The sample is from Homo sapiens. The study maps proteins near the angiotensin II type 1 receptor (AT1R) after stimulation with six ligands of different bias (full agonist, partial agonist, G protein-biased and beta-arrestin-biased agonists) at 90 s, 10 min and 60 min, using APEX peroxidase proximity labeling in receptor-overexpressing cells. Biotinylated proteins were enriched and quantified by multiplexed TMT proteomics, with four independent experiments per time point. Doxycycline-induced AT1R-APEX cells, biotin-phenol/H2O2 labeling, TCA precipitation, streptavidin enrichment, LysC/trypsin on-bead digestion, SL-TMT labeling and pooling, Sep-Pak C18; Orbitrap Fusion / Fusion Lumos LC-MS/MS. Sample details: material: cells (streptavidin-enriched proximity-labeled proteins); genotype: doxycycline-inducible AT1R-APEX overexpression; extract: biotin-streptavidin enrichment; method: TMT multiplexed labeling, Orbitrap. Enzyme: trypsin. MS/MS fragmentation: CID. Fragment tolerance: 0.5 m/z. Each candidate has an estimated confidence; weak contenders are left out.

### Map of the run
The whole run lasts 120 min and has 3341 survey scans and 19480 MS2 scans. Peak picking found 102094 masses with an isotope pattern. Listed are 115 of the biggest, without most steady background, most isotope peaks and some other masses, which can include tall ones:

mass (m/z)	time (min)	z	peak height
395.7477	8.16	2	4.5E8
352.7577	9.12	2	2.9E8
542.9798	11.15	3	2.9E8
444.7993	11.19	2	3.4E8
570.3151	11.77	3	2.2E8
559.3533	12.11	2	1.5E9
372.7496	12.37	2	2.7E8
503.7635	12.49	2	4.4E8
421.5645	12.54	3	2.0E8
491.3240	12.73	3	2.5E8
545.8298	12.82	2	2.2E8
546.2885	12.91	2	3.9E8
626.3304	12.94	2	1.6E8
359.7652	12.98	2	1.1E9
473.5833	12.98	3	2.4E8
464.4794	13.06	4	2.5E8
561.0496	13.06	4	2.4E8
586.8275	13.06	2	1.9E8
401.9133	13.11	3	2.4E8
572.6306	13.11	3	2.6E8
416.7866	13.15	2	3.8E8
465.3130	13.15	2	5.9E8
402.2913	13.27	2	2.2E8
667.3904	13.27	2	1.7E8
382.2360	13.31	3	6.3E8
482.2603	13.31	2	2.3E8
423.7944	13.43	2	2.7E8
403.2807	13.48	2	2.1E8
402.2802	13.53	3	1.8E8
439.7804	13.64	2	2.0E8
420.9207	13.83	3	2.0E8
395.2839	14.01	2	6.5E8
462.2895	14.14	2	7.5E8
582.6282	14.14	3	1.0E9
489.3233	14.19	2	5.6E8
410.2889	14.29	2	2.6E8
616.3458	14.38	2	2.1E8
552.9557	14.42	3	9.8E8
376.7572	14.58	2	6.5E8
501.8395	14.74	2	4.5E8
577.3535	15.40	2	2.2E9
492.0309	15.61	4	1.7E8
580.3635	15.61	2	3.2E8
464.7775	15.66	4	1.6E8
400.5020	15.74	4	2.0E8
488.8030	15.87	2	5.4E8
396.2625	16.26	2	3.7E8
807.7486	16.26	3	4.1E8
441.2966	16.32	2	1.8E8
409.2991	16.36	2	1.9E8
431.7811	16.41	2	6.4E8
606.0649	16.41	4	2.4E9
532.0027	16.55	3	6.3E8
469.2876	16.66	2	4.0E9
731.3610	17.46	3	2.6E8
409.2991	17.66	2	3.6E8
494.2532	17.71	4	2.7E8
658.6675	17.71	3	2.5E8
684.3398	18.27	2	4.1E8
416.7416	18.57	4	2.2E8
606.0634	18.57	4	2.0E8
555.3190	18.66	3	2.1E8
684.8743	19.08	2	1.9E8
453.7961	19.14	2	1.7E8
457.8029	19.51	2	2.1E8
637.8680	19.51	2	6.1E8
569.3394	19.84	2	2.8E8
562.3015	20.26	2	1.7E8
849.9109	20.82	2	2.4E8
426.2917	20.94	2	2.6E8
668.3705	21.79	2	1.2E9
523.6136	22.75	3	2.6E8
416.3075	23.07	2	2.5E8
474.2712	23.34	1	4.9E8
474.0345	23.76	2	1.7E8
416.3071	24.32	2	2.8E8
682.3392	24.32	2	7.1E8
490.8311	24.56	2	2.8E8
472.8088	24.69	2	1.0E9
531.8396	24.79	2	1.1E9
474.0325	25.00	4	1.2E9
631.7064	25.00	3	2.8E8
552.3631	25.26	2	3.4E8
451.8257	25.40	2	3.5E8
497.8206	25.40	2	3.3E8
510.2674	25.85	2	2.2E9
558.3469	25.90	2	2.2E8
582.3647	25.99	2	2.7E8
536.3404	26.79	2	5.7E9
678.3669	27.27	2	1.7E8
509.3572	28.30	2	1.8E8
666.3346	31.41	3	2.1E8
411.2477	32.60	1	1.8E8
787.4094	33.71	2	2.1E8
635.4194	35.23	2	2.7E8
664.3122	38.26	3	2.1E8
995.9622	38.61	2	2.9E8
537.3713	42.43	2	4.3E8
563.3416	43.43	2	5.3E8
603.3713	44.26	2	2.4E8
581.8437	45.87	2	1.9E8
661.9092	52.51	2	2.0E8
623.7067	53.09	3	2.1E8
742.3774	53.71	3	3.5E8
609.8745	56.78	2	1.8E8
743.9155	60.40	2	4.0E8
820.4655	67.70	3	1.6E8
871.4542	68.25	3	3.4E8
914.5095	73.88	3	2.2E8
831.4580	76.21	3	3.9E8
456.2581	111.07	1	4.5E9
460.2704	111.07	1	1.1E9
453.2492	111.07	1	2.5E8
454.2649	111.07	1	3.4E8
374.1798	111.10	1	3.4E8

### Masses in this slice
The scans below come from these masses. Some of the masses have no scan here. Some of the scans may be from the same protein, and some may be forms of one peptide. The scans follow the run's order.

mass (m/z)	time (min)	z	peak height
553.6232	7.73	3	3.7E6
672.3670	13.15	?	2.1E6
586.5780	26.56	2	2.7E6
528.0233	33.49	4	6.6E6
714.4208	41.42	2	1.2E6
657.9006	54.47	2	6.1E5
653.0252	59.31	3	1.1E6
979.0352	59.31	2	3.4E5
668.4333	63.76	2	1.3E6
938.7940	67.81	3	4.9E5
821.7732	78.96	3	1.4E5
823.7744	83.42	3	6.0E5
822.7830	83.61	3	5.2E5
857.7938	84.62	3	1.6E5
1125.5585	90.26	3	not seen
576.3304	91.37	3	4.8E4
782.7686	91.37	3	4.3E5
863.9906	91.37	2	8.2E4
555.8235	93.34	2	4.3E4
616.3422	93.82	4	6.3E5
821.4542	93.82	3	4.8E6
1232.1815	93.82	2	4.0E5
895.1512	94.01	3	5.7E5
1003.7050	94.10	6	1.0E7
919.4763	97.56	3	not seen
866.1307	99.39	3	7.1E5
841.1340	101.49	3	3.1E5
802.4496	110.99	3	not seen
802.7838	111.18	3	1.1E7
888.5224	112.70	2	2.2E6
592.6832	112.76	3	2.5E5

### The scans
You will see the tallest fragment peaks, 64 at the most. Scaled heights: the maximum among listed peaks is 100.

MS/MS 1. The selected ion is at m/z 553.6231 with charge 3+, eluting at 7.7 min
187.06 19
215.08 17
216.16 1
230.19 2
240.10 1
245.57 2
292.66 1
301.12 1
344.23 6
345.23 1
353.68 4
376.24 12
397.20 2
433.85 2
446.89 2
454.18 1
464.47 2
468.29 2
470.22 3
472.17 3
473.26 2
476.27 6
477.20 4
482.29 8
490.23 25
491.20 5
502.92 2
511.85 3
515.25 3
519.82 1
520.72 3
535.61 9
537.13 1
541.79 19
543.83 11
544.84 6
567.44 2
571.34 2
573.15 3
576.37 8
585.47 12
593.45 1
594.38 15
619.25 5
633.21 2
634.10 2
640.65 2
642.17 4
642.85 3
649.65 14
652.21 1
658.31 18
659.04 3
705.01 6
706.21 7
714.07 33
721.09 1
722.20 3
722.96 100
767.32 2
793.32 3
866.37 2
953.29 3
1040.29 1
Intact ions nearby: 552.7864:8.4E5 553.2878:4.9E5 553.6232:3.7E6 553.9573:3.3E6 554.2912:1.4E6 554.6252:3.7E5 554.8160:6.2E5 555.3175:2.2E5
Sequence: TLEQTGHVSSENK(+229.16) (confident)
Protein: Ras GTPase-activating-like protein IQGAP2 (IQGAP2, Q13576)
Marked peaks: {"a2": 187.06, "b2": 215.08, "b3": 344.23, "y4(2+)": 353.68, "y1": 376.24, "y5(2+)": 397.20, "b4": 472.17, "y11(3+)": 482.29, "y2": 490.23, "y2 13C": 491.20, "y7(2+)": 515.25, "b10(2+)": 520.72, "y8(2+)": 543.83, "b5": 573.15, "b11(2+) or y9-H2O(2+)": 585.47, "y9(2+)": 594.38, "y3": 619.25, "b12(2+)": 642.17, "y10(2+)": 658.31, "y4": 706.21, "y11-H2O(2+)": 714.07, "y11(2+)": 722.96, "b7": 767.32, "y5": 793.32, "b8": 866.37, "b9": 953.29}

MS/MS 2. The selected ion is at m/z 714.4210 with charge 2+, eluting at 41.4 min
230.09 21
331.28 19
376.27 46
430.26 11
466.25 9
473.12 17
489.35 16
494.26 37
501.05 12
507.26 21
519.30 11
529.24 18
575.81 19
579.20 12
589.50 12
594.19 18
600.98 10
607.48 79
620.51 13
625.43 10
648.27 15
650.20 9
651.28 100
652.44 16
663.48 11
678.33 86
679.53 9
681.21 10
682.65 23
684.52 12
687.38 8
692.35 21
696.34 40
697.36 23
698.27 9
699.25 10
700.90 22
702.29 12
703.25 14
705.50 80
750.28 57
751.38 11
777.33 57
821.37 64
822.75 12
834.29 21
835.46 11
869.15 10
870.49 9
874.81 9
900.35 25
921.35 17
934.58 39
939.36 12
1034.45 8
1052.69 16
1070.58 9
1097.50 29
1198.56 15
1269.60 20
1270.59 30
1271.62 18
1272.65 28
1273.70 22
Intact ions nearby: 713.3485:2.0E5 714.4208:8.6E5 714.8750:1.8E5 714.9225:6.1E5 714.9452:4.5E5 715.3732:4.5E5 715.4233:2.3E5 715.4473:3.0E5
Sequence: (+229.16)-TYLAVGSMK(+229.16) (confident)
Protein: Integrin alpha-4 (ITGA4, P13612)
Marked peaks: {"b1": 331.28, "y1": 376.27, "a2": 466.25, "b2": 494.26, "y2": 507.26, "a3": 579.20, "y3": 594.19, "b3": 607.48, "y4": 651.28, "y4 13C": 652.44, "b4": 678.33, "b4 13C": 679.53, "prec-H2O(2+)": 705.50, "y5": 750.28, "y5 13C": 751.38, "b5": 777.33, "y6": 821.37, "b6": 834.29, "b6 13C": 835.46, "b7": 921.35, "y7": 934.58, "b8-H2O": 1034.45, "b8": 1052.69, "y8": 1097.50}

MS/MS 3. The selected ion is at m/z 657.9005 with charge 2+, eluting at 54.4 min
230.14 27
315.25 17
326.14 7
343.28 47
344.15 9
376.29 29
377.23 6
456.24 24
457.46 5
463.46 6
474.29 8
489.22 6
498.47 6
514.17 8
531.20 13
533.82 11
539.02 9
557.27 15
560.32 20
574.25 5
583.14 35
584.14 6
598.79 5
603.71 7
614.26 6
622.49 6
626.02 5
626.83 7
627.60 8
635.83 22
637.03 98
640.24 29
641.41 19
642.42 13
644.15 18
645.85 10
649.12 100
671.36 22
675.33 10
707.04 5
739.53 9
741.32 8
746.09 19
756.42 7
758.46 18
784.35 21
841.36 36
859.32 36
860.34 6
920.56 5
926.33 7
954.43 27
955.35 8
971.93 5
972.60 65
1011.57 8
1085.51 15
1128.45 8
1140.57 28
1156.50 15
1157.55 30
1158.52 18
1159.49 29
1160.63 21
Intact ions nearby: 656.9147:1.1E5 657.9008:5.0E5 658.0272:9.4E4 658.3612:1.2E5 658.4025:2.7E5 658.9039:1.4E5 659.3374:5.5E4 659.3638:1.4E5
Sequence: (+229.16)-LLTNLGLGER (confident)
Protein: Zinc transporter ZIP10 (SLC39A10, Q9ULF5)
Marked peaks: {"a1": 315.25, "b1": 343.28, "b2": 456.24, "y4": 474.29, "y5-NH3": 514.17, "y5": 531.20, "b3": 557.27, "y6": 644.15, "prec-H2O(2+)": 649.12, "b4": 671.36, "y7-NH3": 741.32, "a5": 756.42, "y7": 758.46, "b5": 784.35, "b6": 841.36, "y8": 859.32, "y8 13C": 860.34, "b7": 954.43, "b7 13C": 955.35, "y9": 972.60, "b8": 1011.57, "b9": 1140.57}

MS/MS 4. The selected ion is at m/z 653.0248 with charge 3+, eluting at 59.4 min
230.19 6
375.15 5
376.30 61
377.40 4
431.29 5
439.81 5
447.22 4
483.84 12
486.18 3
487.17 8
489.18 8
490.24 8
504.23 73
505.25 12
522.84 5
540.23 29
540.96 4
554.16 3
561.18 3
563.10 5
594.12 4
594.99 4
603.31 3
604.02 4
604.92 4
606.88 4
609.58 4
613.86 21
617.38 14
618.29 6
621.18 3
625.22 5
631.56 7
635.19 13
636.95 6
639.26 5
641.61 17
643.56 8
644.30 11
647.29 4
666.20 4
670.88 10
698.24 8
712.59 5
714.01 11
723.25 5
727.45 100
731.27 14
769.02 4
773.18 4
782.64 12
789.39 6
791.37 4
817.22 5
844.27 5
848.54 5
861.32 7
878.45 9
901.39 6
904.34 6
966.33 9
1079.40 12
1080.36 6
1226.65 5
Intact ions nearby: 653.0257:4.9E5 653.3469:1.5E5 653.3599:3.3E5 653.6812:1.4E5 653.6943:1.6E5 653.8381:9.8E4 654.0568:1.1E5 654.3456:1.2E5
Sequence: (+229.16)-AMYQNELFNLQK(+229.16) (confident)
Protein: Ras GTPase-activating-like protein IQGAP2 (IQGAP2, Q13576)
Marked peaks: {"y1": 376.30, "y1 13C": 377.40, "y5(2+)": 439.81, "b6(2+)": 483.84, "y2": 504.23, "y2 13C": 505.25, "b7(2+)": 540.23, "b8(2+)": 613.86, "y3": 617.38, "y3 13C": 618.29, "b9(2+)": 670.88, "b4": 723.25, "b10(2+)": 727.45, "y4": 731.27, "b11(2+)": 791.37, "y5": 878.45, "b6": 966.33, "b7": 1079.40, "b7 13C": 1080.36, "b8": 1226.65}

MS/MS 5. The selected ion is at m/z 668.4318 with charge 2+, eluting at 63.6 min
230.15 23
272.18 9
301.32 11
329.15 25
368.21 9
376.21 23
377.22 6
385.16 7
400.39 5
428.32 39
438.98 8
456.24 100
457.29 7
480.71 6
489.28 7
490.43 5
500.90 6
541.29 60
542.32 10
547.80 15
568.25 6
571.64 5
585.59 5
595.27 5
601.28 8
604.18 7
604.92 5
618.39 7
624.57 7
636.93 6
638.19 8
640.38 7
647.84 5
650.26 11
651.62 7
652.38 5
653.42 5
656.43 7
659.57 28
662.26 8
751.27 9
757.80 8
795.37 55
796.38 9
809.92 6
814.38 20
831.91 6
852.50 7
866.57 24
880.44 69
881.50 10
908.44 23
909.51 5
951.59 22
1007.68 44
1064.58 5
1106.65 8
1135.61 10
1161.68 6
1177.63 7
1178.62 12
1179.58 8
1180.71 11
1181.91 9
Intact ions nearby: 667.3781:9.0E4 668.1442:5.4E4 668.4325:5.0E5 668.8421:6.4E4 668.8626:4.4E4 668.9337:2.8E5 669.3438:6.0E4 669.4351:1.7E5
Sequence: (+229.16)-VVLPIEAPIR (confident)
Protein: Cytochrome c oxidase subunit 2 (MT-CO2, P00403)
Marked peaks: {"b1": 329.15, "y3-NH3": 368.21, "y3": 385.16, "b2": 428.32, "y4": 456.24, "y4 13C": 457.29, "b3": 541.29, "b3 13C": 542.32, "y5-NH3": 568.25, "prec-H2O(2+)": 659.57, "y7": 795.37, "y7 13C": 796.38, "a6": 852.50, "b6": 880.44, "b6 13C": 881.50, "y8": 908.44, "y8 13C": 909.51, "b7": 951.59, "y9": 1007.68, "b9": 1161.68}

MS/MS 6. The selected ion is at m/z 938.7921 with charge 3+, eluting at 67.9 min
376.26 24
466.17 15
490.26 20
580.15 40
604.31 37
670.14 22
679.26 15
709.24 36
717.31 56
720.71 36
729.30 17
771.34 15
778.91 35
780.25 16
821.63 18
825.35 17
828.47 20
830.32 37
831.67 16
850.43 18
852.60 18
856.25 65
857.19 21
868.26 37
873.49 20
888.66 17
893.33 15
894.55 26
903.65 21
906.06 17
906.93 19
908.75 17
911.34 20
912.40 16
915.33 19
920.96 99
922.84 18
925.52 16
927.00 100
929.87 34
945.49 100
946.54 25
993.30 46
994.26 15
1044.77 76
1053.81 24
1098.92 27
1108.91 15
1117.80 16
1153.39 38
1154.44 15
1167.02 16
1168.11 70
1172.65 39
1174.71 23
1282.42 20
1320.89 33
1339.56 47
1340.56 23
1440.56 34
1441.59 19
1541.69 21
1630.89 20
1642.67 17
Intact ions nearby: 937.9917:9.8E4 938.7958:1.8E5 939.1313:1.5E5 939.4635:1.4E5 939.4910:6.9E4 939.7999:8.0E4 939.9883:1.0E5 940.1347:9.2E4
Sequence: (+229.16)-LFNILDVQTTTGEC(+57.02)HFENYQR (confident)
Protein: Integrin alpha-4 (ITGA4, P13612)
Marked peaks: {"y3": 466.17, "b2": 490.26, "y4": 580.15, "b3": 604.31, "y10(2+)": 670.14, "y5": 709.24, "b4": 717.31, "y11(2+)": 720.71, "b11-H2O(2+)": 729.30, "y12(2+)": 771.34, "y13(2+)": 821.63, "b5": 830.32, "b13(2+)": 831.67, "y6": 856.25, "y6 13C": 857.19, "b14(2+)": 911.34, "b6": 945.49, "b6 13C": 946.54, "y7": 993.30, "y7 13C": 994.26, "b7 or b16-H2O(2+)": 1044.77, "b16(2+)": 1053.81, "b17(2+)": 1117.80, "y8": 1153.39, "y8 13C": 1154.44, "b8": 1172.65, "y9": 1282.42, "b20(2+)": 1320.89, "y10": 1339.56, "y10 13C": 1340.56, "y11": 1440.56, "y11 13C": 1441.59, "y12": 1541.69, "y13": 1642.67}

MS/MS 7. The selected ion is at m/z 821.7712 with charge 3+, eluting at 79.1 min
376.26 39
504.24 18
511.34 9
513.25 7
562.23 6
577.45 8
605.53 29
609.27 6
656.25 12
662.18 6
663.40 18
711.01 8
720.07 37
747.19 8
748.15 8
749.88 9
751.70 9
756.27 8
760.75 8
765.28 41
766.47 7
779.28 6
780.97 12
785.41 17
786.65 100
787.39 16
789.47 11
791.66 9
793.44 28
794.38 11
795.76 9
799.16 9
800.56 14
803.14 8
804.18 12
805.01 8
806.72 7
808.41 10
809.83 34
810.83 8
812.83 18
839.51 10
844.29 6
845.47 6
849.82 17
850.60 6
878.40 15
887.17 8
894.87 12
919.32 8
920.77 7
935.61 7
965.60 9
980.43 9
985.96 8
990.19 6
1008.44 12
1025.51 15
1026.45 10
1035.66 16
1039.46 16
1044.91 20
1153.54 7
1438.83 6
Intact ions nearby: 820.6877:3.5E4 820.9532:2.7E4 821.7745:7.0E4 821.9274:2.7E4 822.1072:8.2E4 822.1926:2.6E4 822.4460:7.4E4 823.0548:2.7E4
Sequence: (+229.16)-YIGFETVNGDIFIC(+57.02)TQK(+229.16) (confident)
Protein: Leucine--tRNA ligase, cytoplasmic (LARS1, Q9P2J5)
Marked peaks: {"y1": 376.26, "y2": 504.24, "y6(2+)": 513.25, "b8(2+)": 577.45, "y9(2+)": 656.25, "b10(2+)": 663.40, "b11-H2O(2+)": 711.01, "b11(2+)": 720.07, "y4": 765.28, "y4 13C": 766.47, "b12(2+)": 793.44, "y12(2+)": 812.83, "b5": 839.51, "b13(2+)": 849.82, "y5": 878.40, "b15(2+)": 980.43, "y6-NH3": 1008.44, "y6": 1025.51, "y6 13C": 1026.45, "b16-H2O(2+) or y16(2+)": 1035.66, "b7": 1039.46, "b16(2+)": 1044.91, "b8": 1153.54, "b11": 1438.83}

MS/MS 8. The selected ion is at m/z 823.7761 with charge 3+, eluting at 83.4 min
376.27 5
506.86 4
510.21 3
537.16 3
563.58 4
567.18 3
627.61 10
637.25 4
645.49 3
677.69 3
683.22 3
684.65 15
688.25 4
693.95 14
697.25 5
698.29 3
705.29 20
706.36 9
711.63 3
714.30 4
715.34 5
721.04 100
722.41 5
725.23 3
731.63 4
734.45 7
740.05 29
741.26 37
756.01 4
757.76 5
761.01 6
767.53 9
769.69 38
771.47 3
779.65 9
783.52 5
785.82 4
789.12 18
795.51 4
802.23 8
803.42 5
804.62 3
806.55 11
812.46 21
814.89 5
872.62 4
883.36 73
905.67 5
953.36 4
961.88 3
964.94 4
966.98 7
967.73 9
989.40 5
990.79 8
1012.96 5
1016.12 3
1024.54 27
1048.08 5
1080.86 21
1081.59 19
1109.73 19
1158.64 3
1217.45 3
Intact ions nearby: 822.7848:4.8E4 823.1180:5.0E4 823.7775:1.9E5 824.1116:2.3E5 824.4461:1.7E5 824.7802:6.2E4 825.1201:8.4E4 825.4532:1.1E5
Sequence: (+229.16)-FQEHLQLQNLGINPANIGFS (confident)
Protein: Clathrin heavy chain 1 (CLTC, Q00610)
Marked peaks: {"y5": 537.16, "b8(2+)": 627.61, "b9(2+)": 684.65, "y7": 705.29, "y7 13C": 706.36, "b10(2+)": 741.26, "b11(2+)": 769.69, "b4": 771.47, "b13(2+)": 883.36, "y10": 989.40, "b16(2+)": 1024.54, "b17(2+)": 1080.86}

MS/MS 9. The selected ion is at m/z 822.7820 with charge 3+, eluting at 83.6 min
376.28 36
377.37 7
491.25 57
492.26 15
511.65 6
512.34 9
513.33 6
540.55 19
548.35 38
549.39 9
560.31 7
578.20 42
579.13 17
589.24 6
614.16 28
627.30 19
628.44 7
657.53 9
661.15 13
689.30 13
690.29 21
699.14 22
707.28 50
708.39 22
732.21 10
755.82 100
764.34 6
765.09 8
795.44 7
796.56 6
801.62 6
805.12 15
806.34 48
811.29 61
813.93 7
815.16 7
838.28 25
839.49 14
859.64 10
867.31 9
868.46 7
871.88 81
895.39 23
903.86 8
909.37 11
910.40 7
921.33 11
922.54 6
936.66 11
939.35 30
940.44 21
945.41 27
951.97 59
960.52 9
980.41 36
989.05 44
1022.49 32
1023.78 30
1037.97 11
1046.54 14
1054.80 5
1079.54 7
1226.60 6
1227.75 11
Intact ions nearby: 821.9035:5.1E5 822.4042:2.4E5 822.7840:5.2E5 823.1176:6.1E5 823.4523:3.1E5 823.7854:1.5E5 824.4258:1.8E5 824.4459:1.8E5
Sequence: (+229.16)-LGINPANIGFSTLTMESDK(+229.16) (confident)
Protein: Clathrin heavy chain 1 (CLTC, Q00610) (or a close relative)
Marked peaks: {"y1": 376.28, "y1 13C": 377.37, "y2": 491.25, "y2 13C": 492.26, "b9(2+)": 540.55, "y3-H2O": 560.31, "y3": 578.20, "y3 13C": 579.13, "b4": 627.30, "b4 13C": 628.44, "b11(2+)": 657.53, "y4-H2O": 689.30, "y4-NH3": 690.29, "y4": 707.28, "y4 13C": 708.39, "b13(2+)": 764.34, "b6": 795.44, "b14(2+)": 815.16, "y5": 838.28, "y14(2+)": 871.88, "b7": 909.37, "b7 13C": 910.40, "y6-H2O": 921.33, "y6": 939.35, "y6 13C": 940.44, "b16(2+)": 945.41, "b8": 1022.49, "b9": 1079.54, "b10": 1226.60}

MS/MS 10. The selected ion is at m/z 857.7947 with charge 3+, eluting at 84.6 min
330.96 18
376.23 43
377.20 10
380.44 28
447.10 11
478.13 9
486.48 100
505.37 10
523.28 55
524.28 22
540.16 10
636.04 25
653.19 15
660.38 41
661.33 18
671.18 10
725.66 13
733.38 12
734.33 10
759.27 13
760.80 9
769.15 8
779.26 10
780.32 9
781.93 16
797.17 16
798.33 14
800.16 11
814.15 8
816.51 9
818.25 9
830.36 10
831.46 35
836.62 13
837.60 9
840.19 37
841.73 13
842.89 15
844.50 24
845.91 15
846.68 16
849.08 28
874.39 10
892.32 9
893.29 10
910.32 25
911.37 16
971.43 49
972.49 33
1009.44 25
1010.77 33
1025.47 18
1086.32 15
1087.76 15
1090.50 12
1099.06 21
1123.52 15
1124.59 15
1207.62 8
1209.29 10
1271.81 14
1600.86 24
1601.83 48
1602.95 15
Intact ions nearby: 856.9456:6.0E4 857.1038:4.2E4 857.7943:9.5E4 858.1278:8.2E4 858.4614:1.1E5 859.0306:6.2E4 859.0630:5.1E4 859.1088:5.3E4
Sequence: (+229.16)-YFLGSIVNFSQDPDVHFK(+229.16) (confident)
Protein: Clathrin heavy chain 1 (CLTC, Q00610)
Marked peaks: {"y1": 376.23, "y1 13C": 377.20, "y4(2+)": 380.44, "y6(2+)": 486.48, "b7(2+) or y2-H2O": 505.37, "y2": 523.28, "y2 13C": 524.28, "b2": 540.16, "b9(2+)": 636.04, "b3": 653.19, "y3": 660.38, "y3 13C": 661.33, "y4": 759.27, "b5-H2O": 779.26, "y11(2+)": 781.93, "b5": 797.17, "y12(2+)": 831.46, "b13-H2O(2+)": 840.19, "y5": 874.39, "b6": 910.32, "b6 13C": 911.37, "y6": 971.43, "y6 13C": 972.49, "b7": 1009.44, "b16(2+)": 1025.47, "y7": 1086.32, "b8": 1123.52, "b12": 1600.86}

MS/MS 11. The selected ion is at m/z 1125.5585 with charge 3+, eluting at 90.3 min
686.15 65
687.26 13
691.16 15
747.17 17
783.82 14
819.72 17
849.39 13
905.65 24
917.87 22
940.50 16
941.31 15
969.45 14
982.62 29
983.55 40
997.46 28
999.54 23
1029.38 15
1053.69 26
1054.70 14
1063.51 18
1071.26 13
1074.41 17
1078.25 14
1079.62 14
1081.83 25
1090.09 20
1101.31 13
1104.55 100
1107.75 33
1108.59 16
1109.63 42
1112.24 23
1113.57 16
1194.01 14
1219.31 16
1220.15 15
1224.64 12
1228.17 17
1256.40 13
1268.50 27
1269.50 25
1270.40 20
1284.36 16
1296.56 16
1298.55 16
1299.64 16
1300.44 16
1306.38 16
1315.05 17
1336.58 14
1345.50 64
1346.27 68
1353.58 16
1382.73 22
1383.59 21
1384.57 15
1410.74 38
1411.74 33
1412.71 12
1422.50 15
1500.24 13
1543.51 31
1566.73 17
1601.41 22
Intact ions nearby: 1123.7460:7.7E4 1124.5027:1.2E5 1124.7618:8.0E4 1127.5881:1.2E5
Sequence: (+229.16)-LLEMNLM(+15.99)HAPQVADAILGNQ(+0.98)MFTHYDR (unlikely) / (+229.16)-LLEMNLM(+15.99)HAPQVADAILGN(+0.98)QMFTHYDR (unlikely) / (+229.16)-LLEM(+15.99)NLMHAPQVADAILGN(+0.98)QMFTHYDR (unlikely)
The fragments leave the site open.
Protein: Clathrin heavy chain 1 (CLTC, Q00610), if the peptide is right
Marked peaks under the best match: {"y5": 691.16, "y13(2+)": 783.82, "b15(2+)": 940.50, "y7": 969.45, "b16(2+)": 997.46, "b17(2+)": 1053.69, "y19(2+)": 1074.41, "b9": 1298.55, "b9 13C": 1299.64, "y11": 1382.73, "y11 13C": 1383.59, "b25(2+)": 1543.51, "y13": 1566.73}

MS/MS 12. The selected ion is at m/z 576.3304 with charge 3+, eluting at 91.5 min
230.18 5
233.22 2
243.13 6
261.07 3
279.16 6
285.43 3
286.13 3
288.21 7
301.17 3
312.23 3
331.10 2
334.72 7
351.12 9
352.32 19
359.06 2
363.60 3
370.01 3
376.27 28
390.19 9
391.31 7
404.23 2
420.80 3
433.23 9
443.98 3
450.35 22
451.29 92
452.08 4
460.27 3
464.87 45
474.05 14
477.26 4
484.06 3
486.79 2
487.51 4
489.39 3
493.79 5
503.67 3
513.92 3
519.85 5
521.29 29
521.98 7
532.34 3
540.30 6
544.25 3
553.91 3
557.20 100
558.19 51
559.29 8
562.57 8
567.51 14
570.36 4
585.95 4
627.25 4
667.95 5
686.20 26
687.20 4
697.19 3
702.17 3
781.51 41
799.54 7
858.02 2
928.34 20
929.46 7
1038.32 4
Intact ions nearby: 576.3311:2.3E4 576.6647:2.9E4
Sequence: (+229.16)-MLPPLFLEPGDLR (confident)
Protein: Cytochrome c oxidase subunit 2 (MT-CO2, P00403)
Marked peaks: {"y2": 288.21, "y4": 460.27, "b6(2+)": 464.87, "y8(2+) or b2": 474.05, "b7(2+) or y9-H2O(2+)": 521.29, "y5": 557.20, "y11(2+)": 627.25, "y6": 686.20, "y6 13C": 687.20, "b5": 781.51, "b6": 928.34, "b6 13C": 929.46}

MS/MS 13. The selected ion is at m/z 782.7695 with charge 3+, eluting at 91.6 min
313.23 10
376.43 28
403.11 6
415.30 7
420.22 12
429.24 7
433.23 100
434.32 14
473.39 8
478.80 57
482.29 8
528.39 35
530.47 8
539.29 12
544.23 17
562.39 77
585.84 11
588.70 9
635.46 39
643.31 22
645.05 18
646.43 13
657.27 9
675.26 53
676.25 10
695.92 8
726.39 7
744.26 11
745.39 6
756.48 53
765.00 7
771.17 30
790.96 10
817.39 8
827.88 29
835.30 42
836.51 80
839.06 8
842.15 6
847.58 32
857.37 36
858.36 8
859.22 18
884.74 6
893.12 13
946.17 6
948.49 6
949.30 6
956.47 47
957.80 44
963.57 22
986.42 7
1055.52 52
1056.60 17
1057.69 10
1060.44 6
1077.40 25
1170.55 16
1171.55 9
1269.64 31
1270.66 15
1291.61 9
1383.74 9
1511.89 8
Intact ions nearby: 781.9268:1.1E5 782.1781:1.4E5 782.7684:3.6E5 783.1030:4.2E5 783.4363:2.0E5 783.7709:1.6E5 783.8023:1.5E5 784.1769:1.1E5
Sequence: (+229.16)-QWVTLVVDVNQC(+57.02)LEGK(+229.16) (confident)
Protein: Ras GTPase-activating-like protein IQGAP2 (IQGAP2, Q13576)
Marked peaks: {"y2-H2O": 415.30, "b5(2+)": 429.24, "y2": 433.23, "y2 13C": 434.32, "b6(2+)": 478.80, "y6(2+)": 482.29, "b7(2+)": 528.39, "y7(2+)": 539.29, "b2": 544.23, "y3": 562.39, "b8(2+)": 585.84, "y8(2+)": 588.70, "b9(2+)": 635.46, "b3": 643.31, "y9(2+)": 646.43, "y4-H2O": 657.27, "y4": 675.26, "y4 13C": 676.25, "y10(2+)": 695.92, "b4-H2O": 726.39, "b4": 744.26, "b11(2+)": 756.48, "y5-H2O": 817.39, "b12-H2O(2+) or b12-NH3(2+)": 827.88, "y5": 835.30, "b12(2+)": 836.51, "b5": 857.37, "b5 13C": 858.36, "b13(2+) or y14-H2O(2+)": 893.12, "b14-H2O(2+)": 948.49, "b6": 956.47, "b14(2+)": 957.80, "y6": 963.57, "b7": 1055.52, "b7 13C": 1056.60, "y7-NH3": 1060.44, "y7": 1077.40, "b8": 1170.55, "b8 13C": 1171.55, "b9": 1269.64, "b9 13C": 1270.66, "y9": 1291.61, "b10": 1383.74, "b11": 1511.89}

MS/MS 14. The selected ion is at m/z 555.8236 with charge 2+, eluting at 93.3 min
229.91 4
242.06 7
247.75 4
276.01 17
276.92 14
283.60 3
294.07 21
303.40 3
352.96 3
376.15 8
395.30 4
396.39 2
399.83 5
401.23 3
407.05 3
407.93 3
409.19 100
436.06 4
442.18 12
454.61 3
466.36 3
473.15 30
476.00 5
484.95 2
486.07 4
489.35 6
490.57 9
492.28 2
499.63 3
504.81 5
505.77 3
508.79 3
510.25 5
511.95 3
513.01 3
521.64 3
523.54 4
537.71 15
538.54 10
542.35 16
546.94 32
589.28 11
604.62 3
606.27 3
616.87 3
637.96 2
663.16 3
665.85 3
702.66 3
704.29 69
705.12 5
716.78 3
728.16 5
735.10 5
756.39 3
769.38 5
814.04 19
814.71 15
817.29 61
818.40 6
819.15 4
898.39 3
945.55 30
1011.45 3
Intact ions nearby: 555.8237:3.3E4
Sequence: (+229.16)-IVFDIQF (probable)
Protein: Zinc transporter ZIP10 (SLC39A10, Q9ULF5)
Marked peaks: {"y2-H2O": 276.01, "y2": 294.07, "y3": 407.05, "b2": 442.18, "prec-H2O(2+)": 546.94, "b3": 589.28, "b4": 704.29, "b4 13C": 705.12, "b5": 817.29, "b5 13C": 818.40, "b6": 945.55}

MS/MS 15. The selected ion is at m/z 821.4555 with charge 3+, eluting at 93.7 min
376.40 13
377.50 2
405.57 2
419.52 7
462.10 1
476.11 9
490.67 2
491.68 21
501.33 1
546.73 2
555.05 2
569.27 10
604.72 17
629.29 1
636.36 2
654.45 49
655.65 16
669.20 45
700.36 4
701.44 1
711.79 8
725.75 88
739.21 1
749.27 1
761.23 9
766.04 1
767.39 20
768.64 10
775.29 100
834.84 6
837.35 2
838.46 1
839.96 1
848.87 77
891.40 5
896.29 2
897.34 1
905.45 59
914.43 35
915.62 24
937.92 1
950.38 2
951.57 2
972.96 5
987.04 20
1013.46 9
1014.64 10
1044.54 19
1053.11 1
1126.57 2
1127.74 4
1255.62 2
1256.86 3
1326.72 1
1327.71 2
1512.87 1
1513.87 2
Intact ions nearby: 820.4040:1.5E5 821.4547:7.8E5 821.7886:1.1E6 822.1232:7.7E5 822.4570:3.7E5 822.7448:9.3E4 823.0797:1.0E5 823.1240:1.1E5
Sequence: (+229.16)-AAEQAHLWAELVFLYDK(+229.16) (confident)
Protein: Clathrin heavy chain 1 (CLTC, Q00610) (or a close relative)
Marked peaks: {"y1": 376.40, "y1 13C": 377.50, "b6(2+)": 419.52, "b7(2+)": 476.11, "b8(2+)": 569.27, "b9(2+)": 604.72, "y3": 654.45, "b10(2+)": 669.20, "b5": 700.36, "b5 13C": 701.44, "b11(2+)": 725.75, "y4": 767.39, "b12(2+)": 775.29, "b13(2+)": 848.87, "b14(2+)": 905.45, "y5": 914.43, "y5 13C": 915.62, "b7": 950.38, "y6": 1013.46, "b16(2+)": 1044.54, "y7": 1126.57, "y9": 1326.72, "y10": 1512.87}

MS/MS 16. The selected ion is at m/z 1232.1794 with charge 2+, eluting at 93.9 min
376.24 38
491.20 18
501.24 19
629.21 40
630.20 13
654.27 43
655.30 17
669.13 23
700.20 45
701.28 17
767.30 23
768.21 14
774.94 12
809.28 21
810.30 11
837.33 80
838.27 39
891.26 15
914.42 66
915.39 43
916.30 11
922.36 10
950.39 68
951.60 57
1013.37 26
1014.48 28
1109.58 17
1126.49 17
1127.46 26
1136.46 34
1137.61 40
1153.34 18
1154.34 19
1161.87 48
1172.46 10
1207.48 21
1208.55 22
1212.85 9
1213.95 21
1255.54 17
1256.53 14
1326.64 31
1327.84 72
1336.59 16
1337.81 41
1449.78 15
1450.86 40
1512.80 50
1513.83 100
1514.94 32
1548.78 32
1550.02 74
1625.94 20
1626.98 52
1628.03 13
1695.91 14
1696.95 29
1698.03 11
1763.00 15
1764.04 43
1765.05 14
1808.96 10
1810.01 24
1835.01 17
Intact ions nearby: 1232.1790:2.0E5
Sequence: (+229.16)-AAEQAHLWAELVFLYDK(+229.16) selected as M+1 (confident)
Protein: Clathrin heavy chain 1 (CLTC, Q00610) (or a close relative)
Marked peaks: {"y1": 376.24, "y2": 491.20, "b3": 501.24, "b4": 629.21, "b4 13C": 630.20, "y3": 654.27, "y3 13C": 655.30, "b5": 700.20, "b5 13C": 701.28, "y4": 767.30, "y4 13C": 768.21, "b12(2+)": 774.94, "a6": 809.28, "b6": 837.33, "b6 13C": 838.27, "y5": 914.42, "y5 13C": 915.39, "a7": 922.36, "b7": 950.39, "y6": 1013.37, "y7-NH3": 1109.58, "y7": 1126.49, "b8": 1136.46, "b9": 1207.48, "y8": 1255.54, "y8 13C": 1256.53, "y9": 1326.64, "b10": 1336.59, "b11": 1449.78, "y10": 1512.80, "b12": 1548.78, "y11": 1625.94, "b13": 1695.91, "y12": 1763.00, "b14": 1808.96}

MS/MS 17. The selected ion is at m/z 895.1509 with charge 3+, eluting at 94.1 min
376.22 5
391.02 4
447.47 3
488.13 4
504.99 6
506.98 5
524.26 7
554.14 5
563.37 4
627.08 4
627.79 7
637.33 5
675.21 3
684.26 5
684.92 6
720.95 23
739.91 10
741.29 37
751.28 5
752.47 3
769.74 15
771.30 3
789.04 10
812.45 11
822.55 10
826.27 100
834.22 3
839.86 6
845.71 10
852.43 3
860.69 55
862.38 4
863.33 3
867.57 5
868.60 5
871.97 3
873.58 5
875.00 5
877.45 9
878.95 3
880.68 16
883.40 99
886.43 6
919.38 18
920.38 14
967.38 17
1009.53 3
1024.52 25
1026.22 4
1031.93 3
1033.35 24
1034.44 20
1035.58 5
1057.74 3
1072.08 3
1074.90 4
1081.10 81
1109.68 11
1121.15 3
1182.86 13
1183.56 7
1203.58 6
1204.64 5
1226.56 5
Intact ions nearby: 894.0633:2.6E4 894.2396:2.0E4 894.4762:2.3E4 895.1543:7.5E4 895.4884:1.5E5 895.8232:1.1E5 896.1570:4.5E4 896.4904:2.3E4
Relative to scan 8, this peptide measures about 214.12 Da heavier. Shared peaks include that scan's b4, b10(2+), b11(2+), b13(2+) and b16(2+). Shifted by that mass: that scan's y5 to 751.28 (y7 here), y7 to 919.38 (y9 here), y10 to 1203.58 (y12 here).
Sequence: (+229.16)-FQEHLQLQNLGINPANIGFSTL (confident)
Protein: Clathrin heavy chain 1 (CLTC, Q00610)
Marked peaks: {"y5": 524.26, "y6": 637.33, "b10(2+)": 741.29, "y7": 751.28, "b11(2+)": 769.74, "b4": 771.30, "y8": 822.55, "b12(2+)": 826.27, "b13(2+)": 883.40, "y9": 919.38, "b15(2+)": 967.38, "b16(2+)": 1024.52, "y10": 1033.35, "b19(2+)": 1182.86, "y12": 1203.58, "y12 13C": 1204.64}

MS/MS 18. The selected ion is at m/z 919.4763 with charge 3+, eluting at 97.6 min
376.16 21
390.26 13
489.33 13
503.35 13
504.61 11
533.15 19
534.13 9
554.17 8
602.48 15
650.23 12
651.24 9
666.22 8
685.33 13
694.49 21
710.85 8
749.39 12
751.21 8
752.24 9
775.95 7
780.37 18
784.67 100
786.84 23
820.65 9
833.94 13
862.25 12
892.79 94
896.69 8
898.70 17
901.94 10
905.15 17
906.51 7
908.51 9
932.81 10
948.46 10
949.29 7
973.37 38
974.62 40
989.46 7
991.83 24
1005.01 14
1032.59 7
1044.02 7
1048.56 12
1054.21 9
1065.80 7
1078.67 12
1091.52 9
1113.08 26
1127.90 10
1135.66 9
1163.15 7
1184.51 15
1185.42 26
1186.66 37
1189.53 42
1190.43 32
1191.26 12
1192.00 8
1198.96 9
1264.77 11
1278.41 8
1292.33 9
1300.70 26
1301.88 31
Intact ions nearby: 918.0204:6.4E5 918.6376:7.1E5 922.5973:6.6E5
Sequence: (+229.16)-C(+57.02)LFTC(+57.02)YDLLRPDVVLETAWR (confident)
Protein: Clathrin heavy chain 1 (CLTC, Q00610)
Marked peaks: {"b1": 390.26, "b2": 503.35, "y4": 533.15, "b3": 650.23, "b4": 751.21, "y18(3+)": 752.24, "y13(2+)": 784.67, "b10(2+)": 786.84, "b12(2+)": 892.79, "y8": 973.37, "b14(2+)": 991.83, "y17(2+)": 1054.21, "y18(2+)": 1127.90, "b17(2+)": 1163.15, "y19(2+)": 1184.51, "y10": 1185.42, "b7": 1189.53, "b7 13C": 1190.43, "b18(2+)": 1198.96}

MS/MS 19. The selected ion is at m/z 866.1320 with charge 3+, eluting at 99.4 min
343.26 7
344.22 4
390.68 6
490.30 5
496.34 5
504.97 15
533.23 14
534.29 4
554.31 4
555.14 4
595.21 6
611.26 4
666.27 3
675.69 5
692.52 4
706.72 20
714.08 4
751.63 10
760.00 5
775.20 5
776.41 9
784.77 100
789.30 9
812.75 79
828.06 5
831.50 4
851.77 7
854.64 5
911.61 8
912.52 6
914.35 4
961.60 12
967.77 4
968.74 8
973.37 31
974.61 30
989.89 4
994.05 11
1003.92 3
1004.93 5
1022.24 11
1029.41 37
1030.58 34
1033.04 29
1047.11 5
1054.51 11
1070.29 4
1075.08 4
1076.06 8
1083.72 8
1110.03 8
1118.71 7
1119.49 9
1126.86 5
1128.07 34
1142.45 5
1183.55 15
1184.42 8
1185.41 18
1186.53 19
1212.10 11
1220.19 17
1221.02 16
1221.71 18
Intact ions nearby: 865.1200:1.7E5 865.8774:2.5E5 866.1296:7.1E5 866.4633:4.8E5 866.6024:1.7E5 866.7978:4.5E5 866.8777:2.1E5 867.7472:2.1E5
Relative to scan 18, this peptide measures about 160.03 Da lighter. The peaks in common include that scan's y4, y8, y10, y13(2+) and y17(2+). Shifted by that mass, divided by the ion's charge: scan 18's b2 to 343.26 (b1 here), b3 to 490.30 (b2 here), b7 to 1029.41 (b6 here), b10(2+) to 706.72 (b9(2+) here), b12(2+) to 812.75 (b11(2+) here).
Sequence: (+229.16)-LFTC(+57.02)YDLLRPDVVLETAWR (confident)
Protein: Clathrin heavy chain 1 (CLTC, Q00610)
Marked peaks: {"b1": 343.26, "b2": 490.30, "y4": 533.23, "y4 13C": 534.29, "b9(2+)": 706.72, "y13(2+)": 784.77, "b11(2+)": 812.75, "b13(2+)": 911.61, "b5": 914.35, "y8": 973.37, "b6": 1029.41, "b15(2+)": 1033.04, "y17(2+)": 1054.51, "b7": 1142.45, "y10": 1185.41, "b18(2+)": 1212.10}

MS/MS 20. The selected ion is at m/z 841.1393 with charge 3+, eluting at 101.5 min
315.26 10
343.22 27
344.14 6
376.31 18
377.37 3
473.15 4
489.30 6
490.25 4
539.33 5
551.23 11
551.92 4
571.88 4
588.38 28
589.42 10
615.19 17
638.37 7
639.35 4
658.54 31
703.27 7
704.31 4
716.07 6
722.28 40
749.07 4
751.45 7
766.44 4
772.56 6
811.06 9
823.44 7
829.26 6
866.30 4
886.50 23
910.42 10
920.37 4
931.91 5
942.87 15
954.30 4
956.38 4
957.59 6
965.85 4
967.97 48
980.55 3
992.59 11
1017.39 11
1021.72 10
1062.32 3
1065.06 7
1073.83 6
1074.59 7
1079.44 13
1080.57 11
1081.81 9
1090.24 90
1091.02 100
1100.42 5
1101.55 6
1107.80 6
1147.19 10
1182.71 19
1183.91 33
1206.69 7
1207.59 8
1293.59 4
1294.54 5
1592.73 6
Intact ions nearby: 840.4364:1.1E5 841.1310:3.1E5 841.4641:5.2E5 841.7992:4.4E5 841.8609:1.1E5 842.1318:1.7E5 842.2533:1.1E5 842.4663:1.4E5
Sequence: (+229.16)-LPVVIGGLLDVDC(+57.02)SEDVIK(+229.16) plus a sodium ion in place of a proton (+21.982 Da), site not determined (probable)
Protein: Clathrin heavy chain 1 (CLTC, Q00610)
Marked peaks: {"a1": 315.26, "b1": 343.22, "y1": 376.31, "y1 13C": 377.37, "y2": 489.30, "b3": 539.33, "y3": 588.38, "y3 13C": 589.42, "b4": 638.37, "b4 13C": 639.35, "y9(2+)": 658.54, "y4": 703.27, "y4 13C": 704.31, "y10(2+)": 716.07, "b12(2+)": 722.28, "b5": 751.45, "y11(2+)": 772.56, "b15(2+)": 910.42, "y15(2+)": 942.87, "b16(2+)": 967.97, "b17(2+)": 1017.39, "y7": 1079.44, "y7 13C": 1080.57, "y18(2+)": 1090.24, "b10": 1206.69}

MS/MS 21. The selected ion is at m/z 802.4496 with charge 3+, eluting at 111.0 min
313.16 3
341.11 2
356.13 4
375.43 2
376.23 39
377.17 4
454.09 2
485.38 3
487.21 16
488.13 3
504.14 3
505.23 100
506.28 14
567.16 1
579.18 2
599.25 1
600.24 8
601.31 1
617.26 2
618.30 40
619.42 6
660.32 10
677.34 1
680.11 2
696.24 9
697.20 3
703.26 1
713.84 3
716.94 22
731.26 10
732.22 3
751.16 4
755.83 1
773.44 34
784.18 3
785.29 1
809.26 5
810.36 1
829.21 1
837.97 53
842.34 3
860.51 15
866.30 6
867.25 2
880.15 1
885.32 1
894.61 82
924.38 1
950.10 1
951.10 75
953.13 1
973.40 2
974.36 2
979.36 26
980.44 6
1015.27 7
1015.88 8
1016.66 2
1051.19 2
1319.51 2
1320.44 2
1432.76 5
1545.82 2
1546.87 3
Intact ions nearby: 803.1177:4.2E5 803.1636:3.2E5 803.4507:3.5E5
Sequence: (+229.16)-AFMTADLPNELIELLEK(+229.16) (confident)
Protein: Clathrin heavy chain 1 (CLTC, Q00610) (or a close relative)
Marked peaks: {"y1": 376.23, "y1 13C": 377.17, "y2-H2O or y6(2+)": 487.21, "y2": 505.23, "y2 13C": 506.28, "y3-H2O": 600.24, "y3-H2O 13C": 601.31, "y3": 618.30, "y3 13C": 619.42, "b10(2+)": 660.32, "b4": 680.11, "y10(2+)": 713.84, "b11(2+)": 716.94, "y4": 731.26, "y4 13C": 732.22, "b5": 751.16, "b12(2+)": 773.44, "b13(2+)": 837.97, "y5-H2O": 842.34, "y5": 860.51, "b6": 866.30, "b6 13C": 867.25, "b14(2+)": 894.61, "b15(2+)": 951.10, "b7 or y15(2+)": 979.36, "b16(2+)": 1015.88, "b10": 1319.51, "b10 13C": 1320.44, "b11": 1432.76, "b12": 1545.82, "b12 13C": 1546.87}

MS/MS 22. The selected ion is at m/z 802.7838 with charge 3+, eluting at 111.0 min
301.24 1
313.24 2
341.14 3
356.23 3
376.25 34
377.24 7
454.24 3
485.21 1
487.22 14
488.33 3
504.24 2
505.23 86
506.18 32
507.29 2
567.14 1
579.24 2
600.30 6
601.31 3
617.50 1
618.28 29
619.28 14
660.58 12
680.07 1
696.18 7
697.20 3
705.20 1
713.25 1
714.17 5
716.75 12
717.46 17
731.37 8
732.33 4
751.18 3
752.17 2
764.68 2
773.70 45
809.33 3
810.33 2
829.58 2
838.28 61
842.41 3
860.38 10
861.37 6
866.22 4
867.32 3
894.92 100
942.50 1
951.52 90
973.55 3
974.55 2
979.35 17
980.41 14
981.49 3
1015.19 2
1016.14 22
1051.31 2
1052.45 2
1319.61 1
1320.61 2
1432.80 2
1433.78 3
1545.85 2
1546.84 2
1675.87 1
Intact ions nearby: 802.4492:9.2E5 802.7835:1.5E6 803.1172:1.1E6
Against scan 21, this peptide measures about 1.00 Da heavier. The peaks in common include scan 21's b15(2+), b16(2+), y1, y2, y3, y4, y5 and y10(2+).
Sequence: (+229.16)-AFMTADLPN(+0.98)ELIELLEK(+229.16) (probable)
Protein: Clathrin heavy chain 1 (CLTC, Q00610) (or a close relative)
Marked peaks: {"y1": 376.25, "y1 13C": 377.24, "y2-H2O or y6(2+)": 487.22, "y2": 505.23, "y2 13C": 506.18, "b3": 579.24, "y3-H2O": 600.30, "y3": 618.28, "y3 13C": 619.28, "b10(2+)": 660.58, "y10(2+)": 714.17, "b11(2+)": 717.46, "y4": 731.37, "y4 13C": 732.33, "b5": 751.18, "b5 13C": 752.17, "b12(2+)": 773.70, "b13(2+)": 838.28, "y5-H2O": 842.41, "y5": 860.38, "y5 13C": 861.37, "b6": 866.22, "b14(2+)": 894.92, "b15(2+)": 951.52, "y6": 973.55, "y6 13C": 974.55, "b7": 979.35, "b16(2+)": 1016.14, "b10": 1320.61, "b11": 1433.78, "b12": 1546.84}

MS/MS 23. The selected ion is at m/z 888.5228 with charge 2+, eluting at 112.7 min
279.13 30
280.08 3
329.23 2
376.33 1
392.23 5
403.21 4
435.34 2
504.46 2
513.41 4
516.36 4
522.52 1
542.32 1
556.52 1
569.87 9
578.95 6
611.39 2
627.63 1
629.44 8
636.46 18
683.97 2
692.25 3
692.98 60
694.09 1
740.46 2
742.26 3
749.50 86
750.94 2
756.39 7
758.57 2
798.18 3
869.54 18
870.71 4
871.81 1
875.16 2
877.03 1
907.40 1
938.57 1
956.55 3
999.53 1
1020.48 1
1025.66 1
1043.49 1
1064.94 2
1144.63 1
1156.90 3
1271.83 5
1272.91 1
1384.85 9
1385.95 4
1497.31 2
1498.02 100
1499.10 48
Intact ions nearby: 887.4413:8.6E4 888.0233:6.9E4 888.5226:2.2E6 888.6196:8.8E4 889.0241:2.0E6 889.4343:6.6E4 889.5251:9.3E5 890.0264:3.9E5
Sequence: (+229.16)-VLNSIISSLDLLPY (confident)
Protein: Ras GTPase-activating-like protein IQGAP2 (IQGAP2, Q13576)
Marked peaks: {"y2": 279.13, "y3": 392.23, "b5": 756.39, "b6": 869.54, "b6 13C": 870.71, "b7": 956.55, "b9": 1156.90, "b10": 1271.83, "b10 13C": 1272.91, "b11": 1384.85, "b11 13C": 1385.95, "b12": 1498.02, "b12 13C": 1499.10}

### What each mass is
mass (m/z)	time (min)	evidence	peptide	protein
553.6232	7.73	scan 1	TLEQTGHVSSENK(+229.16)	IQGAP2
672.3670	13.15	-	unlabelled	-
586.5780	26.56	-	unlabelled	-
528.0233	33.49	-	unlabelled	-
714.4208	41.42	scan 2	(+229.16)-TYLAVGSMK(+229.16)	ITGA4
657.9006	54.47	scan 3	(+229.16)-LLTNLGLGER	SLC39A10
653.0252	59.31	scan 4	(+229.16)-AMYQNELFNLQK(+229.16)	IQGAP2
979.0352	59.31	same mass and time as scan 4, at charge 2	(+229.16)-AMYQNELFNLQK(+229.16)	IQGAP2
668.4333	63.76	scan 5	(+229.16)-VVLPIEAPIR	MT-CO2
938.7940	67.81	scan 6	(+229.16)-LFNILDVQTTTGEC(+57.02)HFENYQR	ITGA4
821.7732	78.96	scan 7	(+229.16)-YIGFETVNGDIFIC(+57.02)TQK(+229.16)	LARS1
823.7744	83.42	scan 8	(+229.16)-FQEHLQLQNLGINPANIGFS	CLTC
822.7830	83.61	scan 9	(+229.16)-LGINPANIGFSTLTMESDK(+229.16)	CLTC (or a close relative)
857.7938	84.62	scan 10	(+229.16)-YFLGSIVNFSQDPDVHFK(+229.16)	CLTC
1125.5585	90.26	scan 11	(+229.16)-LLEMNLM(+15.99)HAPQVADAILGNQ(+0.98)MFTHYDR (only a guess)	CLTC, if the peptide is right
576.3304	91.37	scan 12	(+229.16)-MLPPLFLEPGDLR	MT-CO2
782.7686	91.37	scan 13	(+229.16)-QWVTLVVDVNQC(+57.02)LEGK(+229.16)	IQGAP2
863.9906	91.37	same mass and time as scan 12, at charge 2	(+229.16)-MLPPLFLEPGDLR	MT-CO2
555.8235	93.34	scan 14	(+229.16)-IVFDIQF	SLC39A10
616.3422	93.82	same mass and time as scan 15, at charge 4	(+229.16)-AAEQAHLWAELVFLYDK(+229.16)	CLTC (or a close relative)
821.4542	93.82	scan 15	(+229.16)-AAEQAHLWAELVFLYDK(+229.16)	CLTC (or a close relative)
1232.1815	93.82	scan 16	(+229.16)-AAEQAHLWAELVFLYDK(+229.16) selected as M+1	CLTC (or a close relative)
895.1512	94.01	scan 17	(+229.16)-FQEHLQLQNLGINPANIGFSTL	CLTC
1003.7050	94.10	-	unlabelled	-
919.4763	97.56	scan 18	(+229.16)-C(+57.02)LFTC(+57.02)YDLLRPDVVLETAWR	CLTC
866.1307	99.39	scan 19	(+229.16)-LFTC(+57.02)YDLLRPDVVLETAWR	CLTC
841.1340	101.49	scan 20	(+229.16)-LPVVIGGLLDVDC(+57.02)SEDVIK(+229.16) with a sodium ion in place of a proton (+21.982 Da) (unlocalised)	CLTC
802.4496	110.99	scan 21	(+229.16)-AFMTADLPNELIELLEK(+229.16)	CLTC (or a close relative)
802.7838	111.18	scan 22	(+229.16)-AFMTADLPN(+0.98)ELIELLEK(+229.16)	CLTC (or a close relative)
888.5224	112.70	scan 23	(+229.16)-VLNSIISSLDLLPY	IQGAP2
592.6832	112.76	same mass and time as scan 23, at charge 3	(+229.16)-VLNSIISSLDLLPY	IQGAP2

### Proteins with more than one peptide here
- Scans 1, 4, 13 and 23: 4 peptides of Ras GTPase-activating-like protein IQGAP2 (IQGAP2, Q13576). These scans cover residues 342-353, 537-552, 1058-1071 and 1380-1392 of its 1575 residues.
- Scans 2 and 6: 2 peptides of Integrin alpha-4 (ITGA4, P13612). These scans cover residues 647-655 and 839-859 of its 1032 residues.
- Scans 3 and 14: 2 peptides of Zinc transporter ZIP10 (SLC39A10, Q9ULF5). These scans cover residues 85-94 and 825-831 of its 831 residues.
- Scans 5 and 12: 2 peptides of Cytochrome c oxidase subunit 2 (MT-CO2, P00403). These scans cover residues 122-134 and 142-151 of its 227 residues.
- Scans 8, 9, 10, 15, 16, 17, 18, 19, 20, 21 and 22: 9 peptides of Clathrin heavy chain 1 (CLTC, Q00610). These scans cover residues 9-36, 713-730, 812-830, 994-1010, 1351-1367 and 1569-1588 of its 1675 residues. 3 of the peptides could also come from a close relative. Scan 11 may belong here too.